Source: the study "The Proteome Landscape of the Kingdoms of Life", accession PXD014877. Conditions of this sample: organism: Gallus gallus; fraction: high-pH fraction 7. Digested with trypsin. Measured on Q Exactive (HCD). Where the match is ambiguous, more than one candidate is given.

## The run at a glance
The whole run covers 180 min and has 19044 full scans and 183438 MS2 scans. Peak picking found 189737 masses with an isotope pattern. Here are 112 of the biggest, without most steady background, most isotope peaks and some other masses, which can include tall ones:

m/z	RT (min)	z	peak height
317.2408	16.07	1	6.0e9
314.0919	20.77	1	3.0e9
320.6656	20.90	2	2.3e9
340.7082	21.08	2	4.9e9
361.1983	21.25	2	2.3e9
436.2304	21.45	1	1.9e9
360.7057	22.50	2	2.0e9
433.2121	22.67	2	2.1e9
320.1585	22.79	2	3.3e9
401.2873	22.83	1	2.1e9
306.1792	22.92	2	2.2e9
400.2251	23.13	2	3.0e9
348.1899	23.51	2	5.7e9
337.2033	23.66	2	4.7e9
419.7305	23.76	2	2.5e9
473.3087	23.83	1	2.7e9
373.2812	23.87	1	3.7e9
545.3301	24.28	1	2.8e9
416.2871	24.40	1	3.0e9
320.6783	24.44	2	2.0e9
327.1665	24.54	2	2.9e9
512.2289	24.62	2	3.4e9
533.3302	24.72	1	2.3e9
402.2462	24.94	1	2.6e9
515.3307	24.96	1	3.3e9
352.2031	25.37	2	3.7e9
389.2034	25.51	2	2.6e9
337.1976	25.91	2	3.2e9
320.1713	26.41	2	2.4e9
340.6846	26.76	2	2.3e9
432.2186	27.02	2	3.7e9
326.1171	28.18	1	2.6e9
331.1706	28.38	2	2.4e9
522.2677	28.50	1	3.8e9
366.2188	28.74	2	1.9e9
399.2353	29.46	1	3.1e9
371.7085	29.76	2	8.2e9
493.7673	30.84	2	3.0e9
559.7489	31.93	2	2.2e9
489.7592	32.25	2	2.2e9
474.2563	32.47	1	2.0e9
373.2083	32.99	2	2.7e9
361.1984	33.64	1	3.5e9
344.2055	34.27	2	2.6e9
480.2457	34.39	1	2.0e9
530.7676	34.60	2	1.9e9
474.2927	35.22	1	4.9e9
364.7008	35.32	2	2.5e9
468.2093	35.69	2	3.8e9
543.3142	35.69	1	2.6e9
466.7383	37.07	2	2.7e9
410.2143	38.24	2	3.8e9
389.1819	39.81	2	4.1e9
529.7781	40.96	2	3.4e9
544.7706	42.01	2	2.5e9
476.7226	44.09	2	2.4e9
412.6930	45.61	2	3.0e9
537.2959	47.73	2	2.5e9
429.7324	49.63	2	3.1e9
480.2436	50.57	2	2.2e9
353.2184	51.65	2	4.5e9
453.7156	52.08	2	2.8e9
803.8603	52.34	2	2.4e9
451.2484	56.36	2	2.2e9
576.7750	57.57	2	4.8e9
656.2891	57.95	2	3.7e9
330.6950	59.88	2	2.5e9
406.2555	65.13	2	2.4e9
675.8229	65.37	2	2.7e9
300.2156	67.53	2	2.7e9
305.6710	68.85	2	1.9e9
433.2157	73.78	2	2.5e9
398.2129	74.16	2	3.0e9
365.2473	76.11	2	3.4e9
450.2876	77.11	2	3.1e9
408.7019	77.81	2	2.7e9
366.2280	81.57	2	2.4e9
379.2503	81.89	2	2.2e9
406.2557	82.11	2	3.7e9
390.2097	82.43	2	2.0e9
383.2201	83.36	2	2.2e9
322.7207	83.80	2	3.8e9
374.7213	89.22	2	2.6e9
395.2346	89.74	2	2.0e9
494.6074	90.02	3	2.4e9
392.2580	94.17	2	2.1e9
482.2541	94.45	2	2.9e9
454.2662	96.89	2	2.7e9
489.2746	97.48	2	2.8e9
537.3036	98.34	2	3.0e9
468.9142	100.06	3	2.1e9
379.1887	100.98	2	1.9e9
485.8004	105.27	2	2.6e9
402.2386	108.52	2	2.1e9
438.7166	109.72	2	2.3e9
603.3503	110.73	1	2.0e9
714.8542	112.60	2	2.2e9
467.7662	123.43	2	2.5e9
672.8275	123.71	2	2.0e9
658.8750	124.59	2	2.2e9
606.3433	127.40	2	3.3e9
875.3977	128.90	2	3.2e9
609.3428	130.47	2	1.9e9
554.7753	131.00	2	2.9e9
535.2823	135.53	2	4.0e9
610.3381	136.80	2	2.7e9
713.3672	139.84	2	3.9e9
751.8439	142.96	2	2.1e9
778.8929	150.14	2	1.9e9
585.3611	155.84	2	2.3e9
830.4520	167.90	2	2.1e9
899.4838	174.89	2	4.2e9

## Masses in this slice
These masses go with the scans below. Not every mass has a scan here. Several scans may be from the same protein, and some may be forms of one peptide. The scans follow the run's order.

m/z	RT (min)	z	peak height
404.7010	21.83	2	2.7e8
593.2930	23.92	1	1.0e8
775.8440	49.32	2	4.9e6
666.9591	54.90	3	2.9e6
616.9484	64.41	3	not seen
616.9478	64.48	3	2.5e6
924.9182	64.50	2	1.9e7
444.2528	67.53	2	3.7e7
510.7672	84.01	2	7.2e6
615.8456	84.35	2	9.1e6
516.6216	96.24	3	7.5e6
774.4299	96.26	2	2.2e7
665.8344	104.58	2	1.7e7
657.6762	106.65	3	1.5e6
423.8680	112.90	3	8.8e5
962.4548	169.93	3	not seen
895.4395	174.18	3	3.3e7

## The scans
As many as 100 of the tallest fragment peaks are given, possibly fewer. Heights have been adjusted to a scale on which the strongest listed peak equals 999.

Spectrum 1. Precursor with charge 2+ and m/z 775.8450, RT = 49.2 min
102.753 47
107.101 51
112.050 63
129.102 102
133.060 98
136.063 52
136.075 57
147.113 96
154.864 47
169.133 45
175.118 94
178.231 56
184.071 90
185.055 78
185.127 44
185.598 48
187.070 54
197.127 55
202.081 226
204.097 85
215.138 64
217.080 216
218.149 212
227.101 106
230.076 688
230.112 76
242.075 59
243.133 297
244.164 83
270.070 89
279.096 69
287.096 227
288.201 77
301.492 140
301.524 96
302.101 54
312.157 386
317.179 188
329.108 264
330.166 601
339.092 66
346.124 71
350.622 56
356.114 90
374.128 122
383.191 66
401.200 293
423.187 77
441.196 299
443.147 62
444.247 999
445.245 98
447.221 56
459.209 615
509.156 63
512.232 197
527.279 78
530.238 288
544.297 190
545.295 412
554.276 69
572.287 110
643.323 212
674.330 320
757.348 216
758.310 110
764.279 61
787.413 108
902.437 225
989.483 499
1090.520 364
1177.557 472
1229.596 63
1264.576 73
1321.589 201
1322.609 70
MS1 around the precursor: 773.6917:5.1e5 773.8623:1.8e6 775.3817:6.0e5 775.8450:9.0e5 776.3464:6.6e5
Candidates: {"NDGSSTSDLETPEAK": "confident"}
Protein: CST complex subunit CTC1 (CTC1, A0A8V0ZR38)
Fragment ions:
* 444.247 = y4+
* 230.076 = b2+
* 459.209 = internal DLET
* 330.166 = y3-NH3+
* 989.483 = y9+
* 1177.557 = y11+
* 545.295 = y5+
* 1090.520 = y10+
* 674.330 = y6+
* 243.133 = internal LE
* 287.096 = b3+
* 202.081 = a2+
* 902.437 = y8+
* 218.149 = y2+
* 1321.589 = y13+
* 374.128 = b4+
* 787.413 = y7+
* 227.101 = internal PE
* 129.102 = y1-H2O+
* 147.113 = y1+
* 356.114 = b4-H2O+
* 270.070 = b3-NH3+
* 527.279 = y5-H2O+
* 1264.576 = y12+
* 215.138 = internal LE-CO
* 443.147 = b5-H2O+
* 764.279 = b8+

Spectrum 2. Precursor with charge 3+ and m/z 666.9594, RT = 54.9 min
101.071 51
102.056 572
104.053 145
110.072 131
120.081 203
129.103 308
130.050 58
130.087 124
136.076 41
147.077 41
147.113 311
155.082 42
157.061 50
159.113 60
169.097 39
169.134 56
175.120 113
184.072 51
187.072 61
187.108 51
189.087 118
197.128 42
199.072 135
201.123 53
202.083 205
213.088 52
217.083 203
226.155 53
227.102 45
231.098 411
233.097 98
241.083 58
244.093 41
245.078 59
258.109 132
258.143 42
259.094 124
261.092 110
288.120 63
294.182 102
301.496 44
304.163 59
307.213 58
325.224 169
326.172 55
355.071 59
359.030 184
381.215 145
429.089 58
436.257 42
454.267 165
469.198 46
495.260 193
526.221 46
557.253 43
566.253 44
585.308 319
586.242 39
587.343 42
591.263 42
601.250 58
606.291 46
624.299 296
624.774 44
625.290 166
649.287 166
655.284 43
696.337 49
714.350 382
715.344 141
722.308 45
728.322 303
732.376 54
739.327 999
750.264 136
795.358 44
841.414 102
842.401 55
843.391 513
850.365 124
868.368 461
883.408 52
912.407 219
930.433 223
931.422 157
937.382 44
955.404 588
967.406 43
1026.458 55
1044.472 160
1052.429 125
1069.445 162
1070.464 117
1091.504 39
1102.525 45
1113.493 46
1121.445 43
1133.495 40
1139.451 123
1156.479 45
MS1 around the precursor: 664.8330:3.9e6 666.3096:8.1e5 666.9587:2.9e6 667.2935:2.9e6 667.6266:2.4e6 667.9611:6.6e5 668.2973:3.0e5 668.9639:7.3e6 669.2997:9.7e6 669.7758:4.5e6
Candidates: {"KPVEMEESNSEDENSFK": "confident"}
Protein: MLLT1 super elongation complex subunit (MLLT1, A0A8V1A9J8)
Fragment ions:
* 739.327 = y6+
* 955.404 = y8+
* 102.056 = imm(E)
* 843.391 = b7+
* 868.368 = y7+
* 231.098 = internal EE-CO
* 714.350 = b6+
* 585.308 = b5+
* 147.113 = y1+
* 129.103 = y1-H2O+
* 624.299 = y5+
* 930.433 = b8+
* 912.407 = b8-H2O+
* 202.083 = internal SN
* 217.083 = internal ES
* 120.081 = imm(F)
* 495.260 = y4+
* 325.224 = b3+
* 454.267 = b4+
* 1069.445 = y9+
* 1044.472 = b9+
* 104.053 = imm(M)
* 381.215 = y3+
* 199.072 = internal ES-H2O
* 259.094 = internal EE
* 850.365 = y7-H2O+
* 130.087 = y1-NH3+
* 1139.451 = y10-NH3+
* 189.087 = internal ES-CO
* 261.092 = internal EM
* 294.182 = y2+
* 233.097 = internal EM-CO
* 245.078 = internal ED
* 241.083 = internal EE-H2O
* 307.213 = b3-H2O+
* 169.134 = internal PV-CO
* 326.172 = internal PVE
* 1026.458 = b9-H2O+
* 226.155 = b2+
* 184.072 = internal SN-H2O
* 696.337 = b6-H2O+
* 469.198 = y8-H2O++
* 526.221 = y9-H2O++
* 1113.493 = b10-H2O+
* 606.291 = y5-H2O+
* 1156.479 = y10+
* 566.253 = b10++
* 937.382 = y8-H2O+
* 557.253 = b10-H2O++
* 197.128 = internal PV
* 436.257 = b4-H2O+
* 244.093 = internal EN

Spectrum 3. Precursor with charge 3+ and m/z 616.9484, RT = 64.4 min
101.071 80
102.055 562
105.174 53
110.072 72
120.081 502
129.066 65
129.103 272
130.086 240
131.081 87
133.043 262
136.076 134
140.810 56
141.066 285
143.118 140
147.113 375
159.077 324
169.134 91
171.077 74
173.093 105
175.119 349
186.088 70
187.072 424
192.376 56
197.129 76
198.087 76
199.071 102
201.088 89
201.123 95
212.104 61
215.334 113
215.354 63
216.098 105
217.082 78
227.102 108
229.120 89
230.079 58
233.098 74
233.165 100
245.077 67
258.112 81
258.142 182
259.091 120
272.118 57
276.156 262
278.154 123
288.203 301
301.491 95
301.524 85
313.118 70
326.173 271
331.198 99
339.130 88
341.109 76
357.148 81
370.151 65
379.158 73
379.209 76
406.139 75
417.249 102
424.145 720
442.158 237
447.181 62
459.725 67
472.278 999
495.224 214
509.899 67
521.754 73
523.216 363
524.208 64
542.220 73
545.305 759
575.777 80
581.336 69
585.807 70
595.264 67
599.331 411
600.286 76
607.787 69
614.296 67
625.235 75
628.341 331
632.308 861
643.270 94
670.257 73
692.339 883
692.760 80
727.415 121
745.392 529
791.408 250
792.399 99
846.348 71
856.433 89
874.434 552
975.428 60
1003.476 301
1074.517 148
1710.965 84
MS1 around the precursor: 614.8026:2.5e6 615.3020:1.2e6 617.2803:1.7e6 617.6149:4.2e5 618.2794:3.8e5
Candidates: {"ADTSANTNAEEIC[Carbamidomethyl]PVEK": "confident"}
Protein: Lysine-specific demethylase PHF2 (PHF2, A0A8V1AHB5)
Fragment ions:
* 472.278 = y4+
* 632.308 = y5+
* 102.055 = imm(E)
* 874.434 = y7+
* 745.392 = y6+
* 187.072 = b2+
* 147.113 = y1+
* 159.077 = a2+
* 1003.476 = y8+
* 129.103 = y1-H2O+
* 326.173 = internal PVE
* 276.156 = y2+
* 133.043 = imm(C(cam))
* 130.086 = y1-NH3+
* 258.142 = y2-H2O+
* 1074.517 = y9+
* 643.270 = b7-H2O+
* 856.433 = y7-H2O+
* 542.220 = b6-H2O+
* 614.296 = y5-H2O+

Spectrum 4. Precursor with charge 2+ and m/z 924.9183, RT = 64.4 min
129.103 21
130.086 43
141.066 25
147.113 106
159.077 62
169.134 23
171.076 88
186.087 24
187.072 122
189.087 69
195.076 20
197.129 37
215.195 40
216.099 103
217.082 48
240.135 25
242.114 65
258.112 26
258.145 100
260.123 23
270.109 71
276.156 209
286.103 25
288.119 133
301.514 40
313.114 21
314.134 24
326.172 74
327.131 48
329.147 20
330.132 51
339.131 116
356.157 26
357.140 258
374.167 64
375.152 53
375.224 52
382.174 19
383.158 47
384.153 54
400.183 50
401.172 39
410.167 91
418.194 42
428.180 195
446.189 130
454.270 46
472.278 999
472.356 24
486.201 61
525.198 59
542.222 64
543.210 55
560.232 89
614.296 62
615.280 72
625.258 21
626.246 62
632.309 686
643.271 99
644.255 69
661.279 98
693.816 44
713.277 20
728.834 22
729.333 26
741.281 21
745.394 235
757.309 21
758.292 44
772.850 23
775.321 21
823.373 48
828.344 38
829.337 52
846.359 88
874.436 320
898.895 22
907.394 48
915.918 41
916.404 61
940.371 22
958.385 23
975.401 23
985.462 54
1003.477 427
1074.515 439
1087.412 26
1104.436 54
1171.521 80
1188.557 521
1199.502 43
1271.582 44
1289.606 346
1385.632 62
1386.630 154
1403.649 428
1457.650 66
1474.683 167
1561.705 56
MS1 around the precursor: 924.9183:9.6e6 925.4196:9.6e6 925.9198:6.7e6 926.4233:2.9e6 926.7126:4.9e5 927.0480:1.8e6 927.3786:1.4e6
Same neutral mass as scan 3, at another charge and at about the same time. Recurring here: scan 3's y1+, y2+, y4+, y5+, y6+, y7+, y8+ and y9+.
Candidates: {"ADTSANTNAEEIC[Carbamidomethyl]PVEK": "confident"}
Protein: Lysine-specific demethylase PHF2 (PHF2, A0A8V1AHB5)
Fragment ions:
* 472.278 = y4+
* 632.309 = y5+
* 1188.557 = y10+
* 1074.515 = y9+
* 1403.649 = y12+
* 1003.477 = y8+
* 1289.606 = y11+
* 874.436 = y7+
* 357.140 = b4-H2O+
* 745.394 = y6+
* 276.156 = y2+
* 428.180 = b5-H2O+
* 1474.683 = y13+
* 1386.630 = y12-NH3+
* 288.119 = b3+
* 446.189 = b5+
* 187.072 = b2+
* 147.113 = y1+
* 216.099 = internal NT
* 258.145 = y2-H2O+
* 643.271 = b7-H2O+
* 661.279 = b7+
* 560.232 = b6+
* 171.076 = internal TS-H2O
* 846.359 = b9+
* 1171.521 = y10-NH3+
* 326.172 = internal PVE
* 615.280 = y5-NH3+
* 270.109 = b3-H2O+
* 189.087 = internal TS
* 644.255 = b7-NH3+
* 1457.650 = y13-NH3+
* 374.167 = internal TSAN
* 542.222 = b6-H2O+
* 1385.632 = y12-H2O+
* 159.077 = a2+
* 614.296 = y5-H2O+
* 486.201 = internal C[Carbamidomethyl]PVE
* 916.404 = p-NH3++
* 1561.705 = y14+
* 543.210 = b6-NH3+
* 985.462 = y8-H2O+
* 1104.436 = b11+
* 375.152 = b4+
* 375.224 = y3+
* 829.337 = b9-NH3+
* 330.132 = internal AEE
* 217.082 = internal DT
* 823.373 = y15-NH3++
* 454.270 = y4-H2O+
* 758.292 = b8-NH3+
* 693.816 = y12-NH3++
* 130.086 = y1-NH3+
* 418.194 = a5+
* 915.918 = p-H2O++
* 828.344 = b9-H2O+
* 197.129 = internal PV
* 1087.412 = b11-NH3+
* 729.333 = y13-NH3++
* 186.087 = internal AN
* 169.134 = internal PV-CO
* 772.850 = y14-NH3++
* 260.123 = a3+
* 975.401 = b10+
* 958.385 = b10-NH3+
* 728.834 = y13-H2O++
* 775.321 = b8+
* 757.309 = b8-H2O+
* 129.103 = y1-H2O+

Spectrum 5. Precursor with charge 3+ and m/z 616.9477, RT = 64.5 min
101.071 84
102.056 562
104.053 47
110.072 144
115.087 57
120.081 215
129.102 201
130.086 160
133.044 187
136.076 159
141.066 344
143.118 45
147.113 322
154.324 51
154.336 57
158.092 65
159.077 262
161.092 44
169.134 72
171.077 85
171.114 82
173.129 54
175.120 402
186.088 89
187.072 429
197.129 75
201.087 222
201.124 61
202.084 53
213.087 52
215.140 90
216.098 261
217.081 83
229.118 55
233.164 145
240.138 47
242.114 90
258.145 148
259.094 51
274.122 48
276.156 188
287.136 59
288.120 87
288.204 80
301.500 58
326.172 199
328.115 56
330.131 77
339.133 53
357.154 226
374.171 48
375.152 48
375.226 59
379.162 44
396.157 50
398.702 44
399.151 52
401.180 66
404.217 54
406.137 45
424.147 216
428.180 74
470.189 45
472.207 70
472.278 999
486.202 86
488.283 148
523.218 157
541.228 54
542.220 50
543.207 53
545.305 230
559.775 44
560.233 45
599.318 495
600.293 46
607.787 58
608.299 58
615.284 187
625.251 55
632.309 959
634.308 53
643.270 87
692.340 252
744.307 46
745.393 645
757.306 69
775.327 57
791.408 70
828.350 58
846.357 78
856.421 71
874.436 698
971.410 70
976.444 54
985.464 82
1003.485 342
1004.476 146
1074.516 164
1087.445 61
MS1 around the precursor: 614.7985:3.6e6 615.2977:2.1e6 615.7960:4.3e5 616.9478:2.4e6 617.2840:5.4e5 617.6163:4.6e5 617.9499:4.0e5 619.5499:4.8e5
The same neutral mass as scan 4, at another charge and at about the same time. Shared peaks include that scan's y2+, y3+, y4+, y5+, y6+, y7+, y8+ and y9+.
Candidates: {"ADTSANTNAEEIC[Carbamidomethyl]PVEK": "confident"}
Protein: Lysine-specific demethylase PHF2 (PHF2, A0A8V1AHB5)
Fragment ions:
* 472.278 = y4+
* 632.309 = y5+
* 874.436 = y7+
* 745.393 = y6+
* 102.056 = imm(E)
* 187.072 = b2+
* 1003.485 = y8+
* 147.113 = y1+
* 159.077 = a2+
* 216.098 = internal NT
* 201.087 = internal AE
* 129.102 = y1-H2O+
* 326.172 = internal PVE
* 276.156 = y2+
* 615.284 = y5-NH3+
* 133.044 = imm(C(cam))
* 1074.516 = y9+
* 130.086 = y1-NH3+
* 258.145 = y2-H2O+
* 186.088 = internal AN
* 643.270 = b7-H2O+
* 288.120 = b3+
* 486.202 = internal C[Carbamidomethyl]PVE
* 217.081 = internal DT
* 985.464 = y8-H2O+
* 846.357 = b9+
* 330.131 = internal AEE
* 197.129 = internal PV
* 428.180 = b5-H2O+
* 169.134 = internal PV-CO
* 856.421 = y7-H2O+
* 757.306 = b8-H2O+
* 401.180 = internal ANTN
* 158.092 = internal AN-CO
* 201.124 = internal VE-CO
* 375.226 = y3+
* 287.136 = internal ANT
* 828.350 = b9-H2O+
* 775.327 = b8+
* 229.118 = internal VE
* 543.207 = b6-NH3+
* 259.094 = internal EE
* 542.220 = b6-H2O+
* 374.171 = internal TSAN
* 375.152 = b4+
* 274.122 = internal IC[Carbamidomethyl]
* 560.233 = b6+

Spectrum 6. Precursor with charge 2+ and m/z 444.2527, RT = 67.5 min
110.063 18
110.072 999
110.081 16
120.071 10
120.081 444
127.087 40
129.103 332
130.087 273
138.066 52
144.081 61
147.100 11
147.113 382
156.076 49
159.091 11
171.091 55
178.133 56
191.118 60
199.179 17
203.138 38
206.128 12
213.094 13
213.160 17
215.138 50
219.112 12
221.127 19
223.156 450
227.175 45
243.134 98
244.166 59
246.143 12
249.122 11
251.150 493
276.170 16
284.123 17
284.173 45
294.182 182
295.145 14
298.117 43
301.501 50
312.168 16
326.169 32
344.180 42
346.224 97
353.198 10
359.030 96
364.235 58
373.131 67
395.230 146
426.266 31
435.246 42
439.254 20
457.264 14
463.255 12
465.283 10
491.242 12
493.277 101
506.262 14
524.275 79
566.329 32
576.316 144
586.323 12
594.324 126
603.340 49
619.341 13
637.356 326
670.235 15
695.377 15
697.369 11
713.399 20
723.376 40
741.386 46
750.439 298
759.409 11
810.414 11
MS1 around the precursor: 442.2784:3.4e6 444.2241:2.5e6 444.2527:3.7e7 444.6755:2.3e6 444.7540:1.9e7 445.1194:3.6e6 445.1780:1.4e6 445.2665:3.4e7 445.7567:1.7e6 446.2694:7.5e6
Candidates: {"HLLETFK": "fairly confident", "HIIETFK": "doubtful"}
Protein: Lysine-specific demethylase PHF2 (PHF2, A0A8V1AHB5)
Fragment ions for the leading candidate:
* 110.072 = imm(H)
* 251.150 = b2+
* 223.156 = a2+
* 120.081 = imm(F)
* 147.113 = y1+
* 129.103 = y1-H2O+
* 637.356 = y5+
* 750.439 = y6+
* 130.087 = y1-NH3+
* 294.182 = y2+
* 395.230 = y3+
* 576.316 = b5-H2O+
* 594.324 = b5+
* 493.277 = b4+
* 243.134 = internal LE
* 346.224 = b3-H2O+
* 524.275 = y4+
* 364.235 = b3+
* 215.138 = internal LE-CO
* 741.386 = b6+
* 227.175 = internal LL
* 435.246 = p-H2O++
* 344.180 = internal LET
* 723.376 = b6-H2O+
* 566.329 = a5+
* 326.169 = internal LET-H2O
* 713.399 = a6+
* 221.127 = internal TF-CO
* 199.179 = internal LL-CO
* 276.170 = y2-H2O+
* 506.262 = y4-H2O+
* 457.264 = internal LLET
* 619.341 = y5-H2O+
* 249.122 = internal TF
* 465.283 = a4+

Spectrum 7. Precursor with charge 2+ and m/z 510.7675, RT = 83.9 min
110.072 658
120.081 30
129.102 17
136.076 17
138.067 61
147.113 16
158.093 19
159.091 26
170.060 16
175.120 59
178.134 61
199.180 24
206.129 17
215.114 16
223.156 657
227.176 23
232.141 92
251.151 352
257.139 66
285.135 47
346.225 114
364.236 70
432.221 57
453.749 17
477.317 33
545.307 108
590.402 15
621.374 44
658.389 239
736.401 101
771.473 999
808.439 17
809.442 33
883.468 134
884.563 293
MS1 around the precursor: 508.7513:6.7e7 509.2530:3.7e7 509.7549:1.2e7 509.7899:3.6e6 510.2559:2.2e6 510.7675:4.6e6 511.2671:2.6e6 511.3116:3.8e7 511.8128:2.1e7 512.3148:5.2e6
Candidates: {"HFDTVFVR": "leaning"}
Protein: AFG1 like ATPase (AFG1L, A0A8V0YNR8), if the peptide is right
Fragment ions:
* 110.072 = imm(H)
* 883.468 = y7+
* 736.401 = y6+
* 257.139 = a2+
* 175.120 = y1+
* 285.135 = b2+
* 621.374 = y5+
* 120.081 = imm(F)
* 158.093 = y1-NH3+

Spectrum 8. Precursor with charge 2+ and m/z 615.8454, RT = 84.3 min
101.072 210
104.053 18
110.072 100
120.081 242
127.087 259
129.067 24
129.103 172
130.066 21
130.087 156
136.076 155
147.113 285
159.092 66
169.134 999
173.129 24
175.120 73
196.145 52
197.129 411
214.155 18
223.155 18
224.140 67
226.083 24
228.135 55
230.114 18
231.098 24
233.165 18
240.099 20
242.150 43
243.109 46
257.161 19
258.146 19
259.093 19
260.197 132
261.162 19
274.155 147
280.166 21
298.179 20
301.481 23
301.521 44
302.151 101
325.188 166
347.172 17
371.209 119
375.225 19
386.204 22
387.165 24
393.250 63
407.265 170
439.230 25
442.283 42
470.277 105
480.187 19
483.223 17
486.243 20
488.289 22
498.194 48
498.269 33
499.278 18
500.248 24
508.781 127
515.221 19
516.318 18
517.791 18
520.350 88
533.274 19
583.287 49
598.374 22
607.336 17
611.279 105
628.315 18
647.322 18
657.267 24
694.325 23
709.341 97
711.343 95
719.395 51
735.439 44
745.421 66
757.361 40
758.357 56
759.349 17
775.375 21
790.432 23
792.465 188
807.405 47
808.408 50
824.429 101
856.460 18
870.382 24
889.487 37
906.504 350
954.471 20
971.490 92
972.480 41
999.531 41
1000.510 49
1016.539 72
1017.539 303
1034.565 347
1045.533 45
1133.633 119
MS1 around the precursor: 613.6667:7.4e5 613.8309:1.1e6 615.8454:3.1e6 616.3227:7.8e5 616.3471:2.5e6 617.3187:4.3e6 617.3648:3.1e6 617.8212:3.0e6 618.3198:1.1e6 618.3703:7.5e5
Candidates: {"PVQNGSQIFIK": "tentative", "PVQNGSQLFIK": "tentative"}
Protein: Lysine-specific demethylase PHF2 (PHF2, A0A8V1AHB5)
Fragment ions for the leading candidate:
* 169.134 = a2+
* 197.129 = b2+
* 906.504 = y8+
* 1034.565 = y9+
* 1017.539 = y9-NH3+
* 147.113 = y1+
* 120.081 = imm(F)
* 101.072 = imm(Q)
* 792.465 = y7+
* 129.103 = y1-H2O+
* 407.265 = y3+
* 325.188 = b3+
* 130.087 = y1-NH3+
* 260.197 = y2+
* 508.781 = y9-H2O++
* 1133.633 = y10+
* 824.429 = b8+
* 711.343 = b7+
* 971.490 = b9+
* 520.350 = y4+
* 228.135 = internal VQ
* 583.287 = b6+
* 807.405 = b8-NH3+
* 243.109 = internal QN
* 735.439 = y6+
* 242.150 = internal QI
* 889.487 = y8-NH3+
* 439.230 = b4+
* 387.165 = internal QNGS
* 386.204 = internal GSQI
* 954.471 = b9-NH3+
* 261.162 = internal IF
* 233.165 = internal IF-CO
* 214.155 = internal QI-CO
* 517.791 = y9++
* 607.336 = p-NH3++

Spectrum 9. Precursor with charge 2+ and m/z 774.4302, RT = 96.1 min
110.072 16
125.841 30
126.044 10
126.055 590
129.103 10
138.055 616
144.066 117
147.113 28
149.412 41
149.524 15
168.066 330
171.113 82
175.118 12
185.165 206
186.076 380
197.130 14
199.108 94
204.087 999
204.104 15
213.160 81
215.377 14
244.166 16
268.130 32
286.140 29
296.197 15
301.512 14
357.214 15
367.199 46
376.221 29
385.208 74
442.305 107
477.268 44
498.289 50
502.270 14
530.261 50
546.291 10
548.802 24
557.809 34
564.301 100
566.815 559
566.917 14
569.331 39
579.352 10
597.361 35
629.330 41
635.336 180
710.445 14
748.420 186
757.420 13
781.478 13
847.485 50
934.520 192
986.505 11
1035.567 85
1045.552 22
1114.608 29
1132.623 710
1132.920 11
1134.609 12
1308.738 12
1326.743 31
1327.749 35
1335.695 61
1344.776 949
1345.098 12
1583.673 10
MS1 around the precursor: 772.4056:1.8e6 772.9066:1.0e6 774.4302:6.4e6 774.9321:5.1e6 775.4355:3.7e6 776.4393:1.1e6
Candidates: {"LVPTSVIASTTQK plus O-linked sugar of composition HexNAc1 (+203.079 Da), site not determined": "fairly confident"}
Protein: BRCA2-interacting transcriptional repressor EMSY (EMSY, Q7Z589, Homo sapiens)
Fragment ions:
* 204.087 = HexNAc
* 1344.776 = Y0+
* 1132.623 = y11+
* 138.055 = HexNAc fragment
* 566.815 = y11++
* 186.076 = HexNAc-H2O
* 168.066 = HexNAc-2H2O
* 185.165 = a2+
* 934.520 = y9+
* 748.420 = y7+
* 635.336 = y6+
* 144.066 = HexNAc fragment
* 564.301 = y5+
* 199.108 = internal PT
* 1035.567 = y10+
* 171.113 = internal PT-CO
* 213.160 = b2+
* 385.208 = internal VPTS
* 498.289 = b5+
* 847.485 = y8+
* 477.268 = y4+
* 569.331 = internal PTSVIA
* 597.361 = b6+
* 557.809 = y11-H2O++
* 268.130 = internal PTS-H2O
* 376.221 = y3+
* 1114.608 = y11-H2O+
* 286.140 = internal PTS
* 147.113 = y1+
* 197.130 = internal VP
* 710.445 = b7+
* 781.478 = b8+
* 546.291 = y5-H2O+
* 129.103 = y1-H2O+
* 579.352 = b6-H2O+

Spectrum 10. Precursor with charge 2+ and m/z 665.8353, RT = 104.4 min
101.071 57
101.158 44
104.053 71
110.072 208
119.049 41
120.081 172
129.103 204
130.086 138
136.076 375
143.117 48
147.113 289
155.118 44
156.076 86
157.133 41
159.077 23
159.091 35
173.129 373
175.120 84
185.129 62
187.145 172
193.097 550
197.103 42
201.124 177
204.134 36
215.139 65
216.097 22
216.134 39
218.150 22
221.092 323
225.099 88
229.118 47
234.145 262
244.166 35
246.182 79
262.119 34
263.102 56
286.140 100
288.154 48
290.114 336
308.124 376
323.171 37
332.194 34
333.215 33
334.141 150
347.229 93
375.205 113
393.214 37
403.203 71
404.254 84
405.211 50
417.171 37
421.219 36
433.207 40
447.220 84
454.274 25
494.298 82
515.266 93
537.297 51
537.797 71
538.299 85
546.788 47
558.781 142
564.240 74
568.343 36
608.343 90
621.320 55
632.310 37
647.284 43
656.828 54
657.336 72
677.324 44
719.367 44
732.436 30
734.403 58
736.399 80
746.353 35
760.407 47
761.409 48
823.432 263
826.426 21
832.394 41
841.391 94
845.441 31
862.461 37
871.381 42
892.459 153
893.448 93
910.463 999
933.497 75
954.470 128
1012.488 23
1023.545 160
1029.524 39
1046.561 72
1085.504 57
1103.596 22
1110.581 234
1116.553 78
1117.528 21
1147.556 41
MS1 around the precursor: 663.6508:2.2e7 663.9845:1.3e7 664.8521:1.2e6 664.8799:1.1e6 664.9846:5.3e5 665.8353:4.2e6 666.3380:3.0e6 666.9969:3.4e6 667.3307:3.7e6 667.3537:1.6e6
Candidates: {"GYSISSQNFLSK": "confident"}
Protein: AFG1 like ATPase (AFG1L, A0A8V0YNR8)
Fragment ions:
* 910.463 = y8+
* 193.097 = a2+
* 308.124 = b3+
* 136.076 = imm(Y)
* 173.129 = internal SI-CO
* 290.114 = b3-H2O+
* 221.092 = b2+
* 147.113 = y1+
* 823.432 = y7+
* 234.145 = y2+
* 1110.581 = y10+
* 129.103 = y1-H2O+
* 201.124 = internal SI
* 120.081 = imm(F)
* 1023.545 = y9+
* 892.459 = y8-H2O+
* 130.086 = y1-NH3+
* 375.205 = internal NFL
* 347.229 = y3+
* 608.343 = y5+
* 447.220 = y8-NH3++
* 494.298 = y4+
* 736.399 = y6+
* 403.203 = b4-H2O+
* 101.071 = imm(Q)
* 656.828 = p-H2O++
* 288.154 = internal SIS
* 546.788 = y10-H2O++
* 719.367 = y6-NH3+
* 216.134 = y2-H2O+
* 417.171 = internal SSQN
* 262.119 = internal NF
* 216.097 = internal SQ

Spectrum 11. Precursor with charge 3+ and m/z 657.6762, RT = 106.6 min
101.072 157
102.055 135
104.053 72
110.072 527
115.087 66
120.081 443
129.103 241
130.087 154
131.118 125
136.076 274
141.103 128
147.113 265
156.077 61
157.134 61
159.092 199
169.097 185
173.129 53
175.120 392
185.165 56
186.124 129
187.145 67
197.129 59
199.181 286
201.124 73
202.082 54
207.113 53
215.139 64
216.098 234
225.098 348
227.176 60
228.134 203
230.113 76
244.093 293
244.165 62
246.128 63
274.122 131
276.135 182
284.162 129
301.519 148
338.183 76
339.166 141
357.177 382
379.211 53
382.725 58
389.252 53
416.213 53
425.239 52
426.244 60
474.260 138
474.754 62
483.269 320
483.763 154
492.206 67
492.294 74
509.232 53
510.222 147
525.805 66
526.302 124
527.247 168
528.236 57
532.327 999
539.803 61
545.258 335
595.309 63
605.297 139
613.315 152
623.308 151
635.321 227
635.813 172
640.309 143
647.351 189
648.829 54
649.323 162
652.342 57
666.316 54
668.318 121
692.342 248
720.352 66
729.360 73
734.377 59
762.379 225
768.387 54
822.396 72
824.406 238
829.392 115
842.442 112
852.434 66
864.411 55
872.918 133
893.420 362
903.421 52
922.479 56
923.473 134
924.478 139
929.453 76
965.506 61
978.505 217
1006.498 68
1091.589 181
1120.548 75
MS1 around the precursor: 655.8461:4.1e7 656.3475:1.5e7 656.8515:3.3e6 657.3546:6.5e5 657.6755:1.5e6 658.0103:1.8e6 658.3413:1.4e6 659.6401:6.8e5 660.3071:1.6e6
Candidates: {"ILK[Carbamidomethyl]TNHSNIMDDPFIR": "tentative", "ILKTNH[Carbamidomethyl]SNIMDDPFIR": "doubtful"}
Protein: COP9 signalosome complex subunit 2 (cops2, Q6IQT4, Danio rerio), if the peptide is right
Fragment ions for the leading candidate:
* 532.327 = y4+
* 110.072 = imm(H)
* 120.081 = imm(F)
* 175.120 = y1+
* 893.420 = y7+
* 483.269 = b8++
* 199.181 = a2+
* 762.379 = y6+
* 647.351 = y5+
* 474.260 = b8-H2O++
* 872.918 = y14++
* 1120.548 = y9+
* 104.053 = imm(M)
* 1006.498 = y8+
* 720.352 = b12++
* 474.754 = b8-NH3++
* 539.803 = b9++
* 965.506 = b8+
* 426.244 = b7++
* 227.176 = b2+
* 382.725 = b6++
* 864.411 = y14-NH3++

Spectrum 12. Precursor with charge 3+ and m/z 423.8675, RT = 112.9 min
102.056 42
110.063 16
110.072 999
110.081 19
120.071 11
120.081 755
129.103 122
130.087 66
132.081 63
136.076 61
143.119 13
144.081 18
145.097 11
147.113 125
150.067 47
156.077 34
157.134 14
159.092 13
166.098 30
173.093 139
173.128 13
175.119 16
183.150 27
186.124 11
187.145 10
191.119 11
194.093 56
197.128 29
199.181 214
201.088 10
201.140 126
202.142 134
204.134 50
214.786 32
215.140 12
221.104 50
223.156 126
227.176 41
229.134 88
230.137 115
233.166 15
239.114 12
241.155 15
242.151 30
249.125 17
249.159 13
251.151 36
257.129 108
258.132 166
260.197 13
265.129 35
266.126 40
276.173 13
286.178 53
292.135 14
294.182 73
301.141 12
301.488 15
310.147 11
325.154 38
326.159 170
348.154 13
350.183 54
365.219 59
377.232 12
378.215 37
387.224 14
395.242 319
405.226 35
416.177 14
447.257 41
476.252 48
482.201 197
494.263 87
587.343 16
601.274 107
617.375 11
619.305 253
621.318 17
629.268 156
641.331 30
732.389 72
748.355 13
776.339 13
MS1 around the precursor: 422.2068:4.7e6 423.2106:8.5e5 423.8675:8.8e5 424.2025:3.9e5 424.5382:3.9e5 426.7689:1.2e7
Candidates: {"[Carbamidomethyl]-AHTDFFEAFK": "tentative", "AH[Carbamidomethyl]TDFFEAFK": "doubtful"}
Protein: COP9 signalosome complex subunit 2 (cops2, Q6IQT4, Danio rerio) (or a close relative), if the peptide is right
Fragment ions for the leading candidate:
* 110.072 = imm(H)
* 120.081 = imm(F)
* 482.201 = b4+
* 629.268 = b5+
* 173.093 = internal EA-CO
* 147.113 = y1+
* 129.103 = y1-H2O+
* 601.274 = a5+
* 494.263 = y4+
* 294.182 = y2+
* 130.087 = y1-NH3+
* 365.219 = y3+
* 221.104 = internal HT-H2O
* 476.252 = y4-H2O+
* 102.056 = imm(E)
* 266.126 = b2+
* 641.331 = y5+
* 776.339 = b6+
* 276.173 = y2-H2O+
* 348.154 = internal FEA
* 239.114 = internal HT
* 201.088 = internal EA

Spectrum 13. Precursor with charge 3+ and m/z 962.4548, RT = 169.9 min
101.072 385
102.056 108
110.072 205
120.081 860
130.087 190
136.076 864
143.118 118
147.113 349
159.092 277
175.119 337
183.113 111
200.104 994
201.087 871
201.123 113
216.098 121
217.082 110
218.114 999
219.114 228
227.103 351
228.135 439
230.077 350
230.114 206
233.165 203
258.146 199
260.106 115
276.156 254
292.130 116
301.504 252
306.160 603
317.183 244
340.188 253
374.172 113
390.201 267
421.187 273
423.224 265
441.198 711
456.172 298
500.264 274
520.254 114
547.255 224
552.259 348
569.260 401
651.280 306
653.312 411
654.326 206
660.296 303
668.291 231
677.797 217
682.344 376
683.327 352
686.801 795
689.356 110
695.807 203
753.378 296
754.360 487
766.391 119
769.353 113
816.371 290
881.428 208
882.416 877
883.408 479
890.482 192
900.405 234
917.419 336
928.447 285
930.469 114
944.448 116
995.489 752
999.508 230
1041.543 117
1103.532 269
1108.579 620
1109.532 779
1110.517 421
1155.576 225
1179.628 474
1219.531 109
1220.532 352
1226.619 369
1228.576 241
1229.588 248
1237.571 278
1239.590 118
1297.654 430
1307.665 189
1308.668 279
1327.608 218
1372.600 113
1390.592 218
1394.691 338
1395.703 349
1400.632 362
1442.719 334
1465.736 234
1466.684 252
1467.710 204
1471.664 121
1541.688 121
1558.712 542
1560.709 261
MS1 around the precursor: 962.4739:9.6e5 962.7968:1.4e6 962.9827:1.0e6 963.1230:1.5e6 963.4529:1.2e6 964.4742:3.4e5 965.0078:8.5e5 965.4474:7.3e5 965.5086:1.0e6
Candidates: {"NDPEILAM[Oxidation]TNLVSAYQNNDITEFEK": "confident"}
Protein: COP9 signalosome complex subunit 2 (cops2, Q6IQT4, Danio rerio)
Fragment ions:
* 882.416 = b8-H2O+
* 136.076 = imm(Y)
* 120.081 = imm(F)
* 1109.532 = y9+
* 1558.712 = y13+
* 653.312 = y5+
* 569.260 = b5+
* 101.072 = imm(Q)
* 682.344 = b6+
* 1400.632 = y11+
* 1220.532 = y10-NH3+
* 230.077 = b2+
* 147.113 = y1+
* 552.259 = y4+
* 456.172 = b4+
* 753.378 = b7+
* 1237.571 = y10+
* 423.224 = y3+
* 276.156 = y2+
* 340.188 = internal PEI
* 1229.588 = b11+ M+1
* 1228.576 = b11+
* 900.405 = b8+
* 881.428 = y7+
* 1467.710 = b14-H2O+
* 258.146 = y2-H2O+
* 130.087 = y1-NH3+
* 1471.664 = y12+
* 1541.688 = y13-NH3+
* 766.391 = y6+
* 102.056 = imm(E)
Probably co-isolated: LSEEASQALIEAYVDMR [z=2] - y1+ 175.119, b2+ 201.123, y2+ 306.160, y3+ 421.187, y4+ 520.254, y6+ 754.360, b8+ 816.371, y11+ 1308.668, y12+ 1395.703

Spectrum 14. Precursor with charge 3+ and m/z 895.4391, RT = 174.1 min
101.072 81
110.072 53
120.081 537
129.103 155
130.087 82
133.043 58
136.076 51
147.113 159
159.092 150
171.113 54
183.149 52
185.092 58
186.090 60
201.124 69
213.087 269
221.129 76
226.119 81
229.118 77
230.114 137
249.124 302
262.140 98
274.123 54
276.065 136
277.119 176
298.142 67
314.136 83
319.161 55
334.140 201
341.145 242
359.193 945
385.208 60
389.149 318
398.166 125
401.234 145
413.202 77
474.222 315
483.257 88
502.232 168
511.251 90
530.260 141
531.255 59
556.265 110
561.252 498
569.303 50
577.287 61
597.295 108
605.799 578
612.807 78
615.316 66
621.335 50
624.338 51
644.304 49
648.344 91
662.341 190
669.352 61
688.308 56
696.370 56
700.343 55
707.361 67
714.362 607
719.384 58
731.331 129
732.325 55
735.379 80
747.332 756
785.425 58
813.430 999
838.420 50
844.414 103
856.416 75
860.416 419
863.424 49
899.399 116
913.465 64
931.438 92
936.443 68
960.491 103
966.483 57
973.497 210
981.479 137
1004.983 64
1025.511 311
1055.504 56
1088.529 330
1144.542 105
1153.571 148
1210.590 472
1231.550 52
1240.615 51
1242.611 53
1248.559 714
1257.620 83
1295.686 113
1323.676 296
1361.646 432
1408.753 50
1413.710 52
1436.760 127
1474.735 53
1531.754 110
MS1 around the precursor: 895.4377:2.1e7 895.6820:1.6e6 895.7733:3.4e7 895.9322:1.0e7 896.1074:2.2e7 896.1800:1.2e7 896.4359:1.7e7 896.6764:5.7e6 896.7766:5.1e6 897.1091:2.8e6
Candidates: {"IMRPTDVPDQGLLC[Carbamidomethyl]DLLWSDPDK": "confident"}
Protein: Serine/threonine-protein phosphatase PP1-gamma catalytic subunit (PPP1CC, P36873, Homo sapiens) (or a close relative)
Fragment ions:
* 813.430 = b7+
* 359.193 = y3+
* 747.332 = y6+
* 1248.559 = y10+
* 714.362 = b6+
* 605.799 = b11++
* 561.252 = y5+
* 1210.590 = b11+
* 1361.646 = y11+
* 860.416 = y7+
* 1088.529 = y9+
* 389.149 = internal LC[Carbamidomethyl]D
* 474.222 = y4+
* 1025.511 = b9+
* 1323.676 = b12+
* 213.087 = internal PD
* 341.145 = internal PDQ
* 973.497 = y8+
* 662.341 = b12++
* 502.232 = internal LLC[Carbamidomethyl]D
* 147.113 = y1+
* 129.103 = y1-H2O+
* 159.092 = imm(W)
* 1153.571 = b10+
* 401.234 = b3+
* 276.065 = internal C[Carbamidomethyl]D
* 1436.760 = b13+
* 398.166 = internal PDQG
* 1295.686 = a12+
* 1531.754 = y13+
* 960.491 = b17-H2O++
* 262.140 = y2+
* 511.251 = internal PDQGL
* 314.136 = internal PTD
* 130.087 = y1-NH3+
* 101.072 = imm(Q)
* 413.202 = internal PTDV
* 229.118 = internal DL
* 856.416 = b15++
* 201.124 = internal DL-CO
* 936.443 = y16++
* 577.287 = b10++
* 185.092 = internal PD-CO
* 133.043 = imm(C(cam))
* 171.113 = internal GL
* 274.123 = internal LC[Carbamidomethyl]
* 1474.735 = y12+
* 624.338 = internal PDQGLL
Probably co-isolated: FEGAAAGNKPEAVEVTFADFDGVLYHISNPNGDK [z=4] - b2+ 277.119, y3+ 319.161, b3+ 334.140, y5+ 530.260, y6+ 644.304, y7+ 731.331, y8+ 844.414, y9+ 981.479, y10+ 1144.542, b13+ 1242.611, y11+ 1257.620, y13+ 1413.710

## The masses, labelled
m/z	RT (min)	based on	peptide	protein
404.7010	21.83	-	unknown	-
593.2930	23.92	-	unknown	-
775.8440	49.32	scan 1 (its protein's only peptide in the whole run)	NDGSSTSDLETPEAK	CTC1 (rests on one peptide)
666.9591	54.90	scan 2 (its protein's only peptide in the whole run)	KPVEMEESNSEDENSFK	MLLT1 (rests on one peptide)
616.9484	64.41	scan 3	ADTSANTNAEEIC[Carbamidomethyl]PVEK	PHF2
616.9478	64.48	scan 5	ADTSANTNAEEIC[Carbamidomethyl]PVEK	PHF2
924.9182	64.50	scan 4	ADTSANTNAEEIC[Carbamidomethyl]PVEK	PHF2
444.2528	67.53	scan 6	HLLETFK	PHF2
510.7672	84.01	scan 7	HFDTVFVR (uncertain)	AFG1L, if the peptide is right
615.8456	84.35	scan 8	PVQNGSQIFIK (I or L uncertain)	PHF2
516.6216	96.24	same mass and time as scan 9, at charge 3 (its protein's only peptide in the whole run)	LVPTSVIASTTQK, carrying O-linked sugar of composition HexNAc1 (+203.079 Da) at an undetermined site	EMSY (rests on one peptide)
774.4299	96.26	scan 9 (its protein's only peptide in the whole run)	LVPTSVIASTTQK and O-linked sugar of composition HexNAc1 (+203.079 Da), position not fixed by the fragments	EMSY (rests on one peptide)
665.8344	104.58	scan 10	GYSISSQNFLSK	AFG1L
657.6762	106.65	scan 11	ILK[Carbamidomethyl]TNHSNIMDDPFIR (only a guess)	cops2, if the peptide is right
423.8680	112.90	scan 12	[Carbamidomethyl]-AHTDFFEAFK (only a guess)	cops2 (or a close relative), if the peptide is right
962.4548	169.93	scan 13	NDPEILAM[Oxidation]TNLVSAYQNNDITEFEK	cops2
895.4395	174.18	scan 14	IMRPTDVPDQGLLC[Carbamidomethyl]DLLWSDPDK	PPP1CC (or a close relative)

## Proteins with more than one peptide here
- Scans 3, 4, 5, 6 and 8: 3 peptides of Lysine-specific demethylase PHF2 (PHF2, A0A8V1AHB5). These scans cover residues 116-126, 411-417 and 486-502 of its 1104 residues.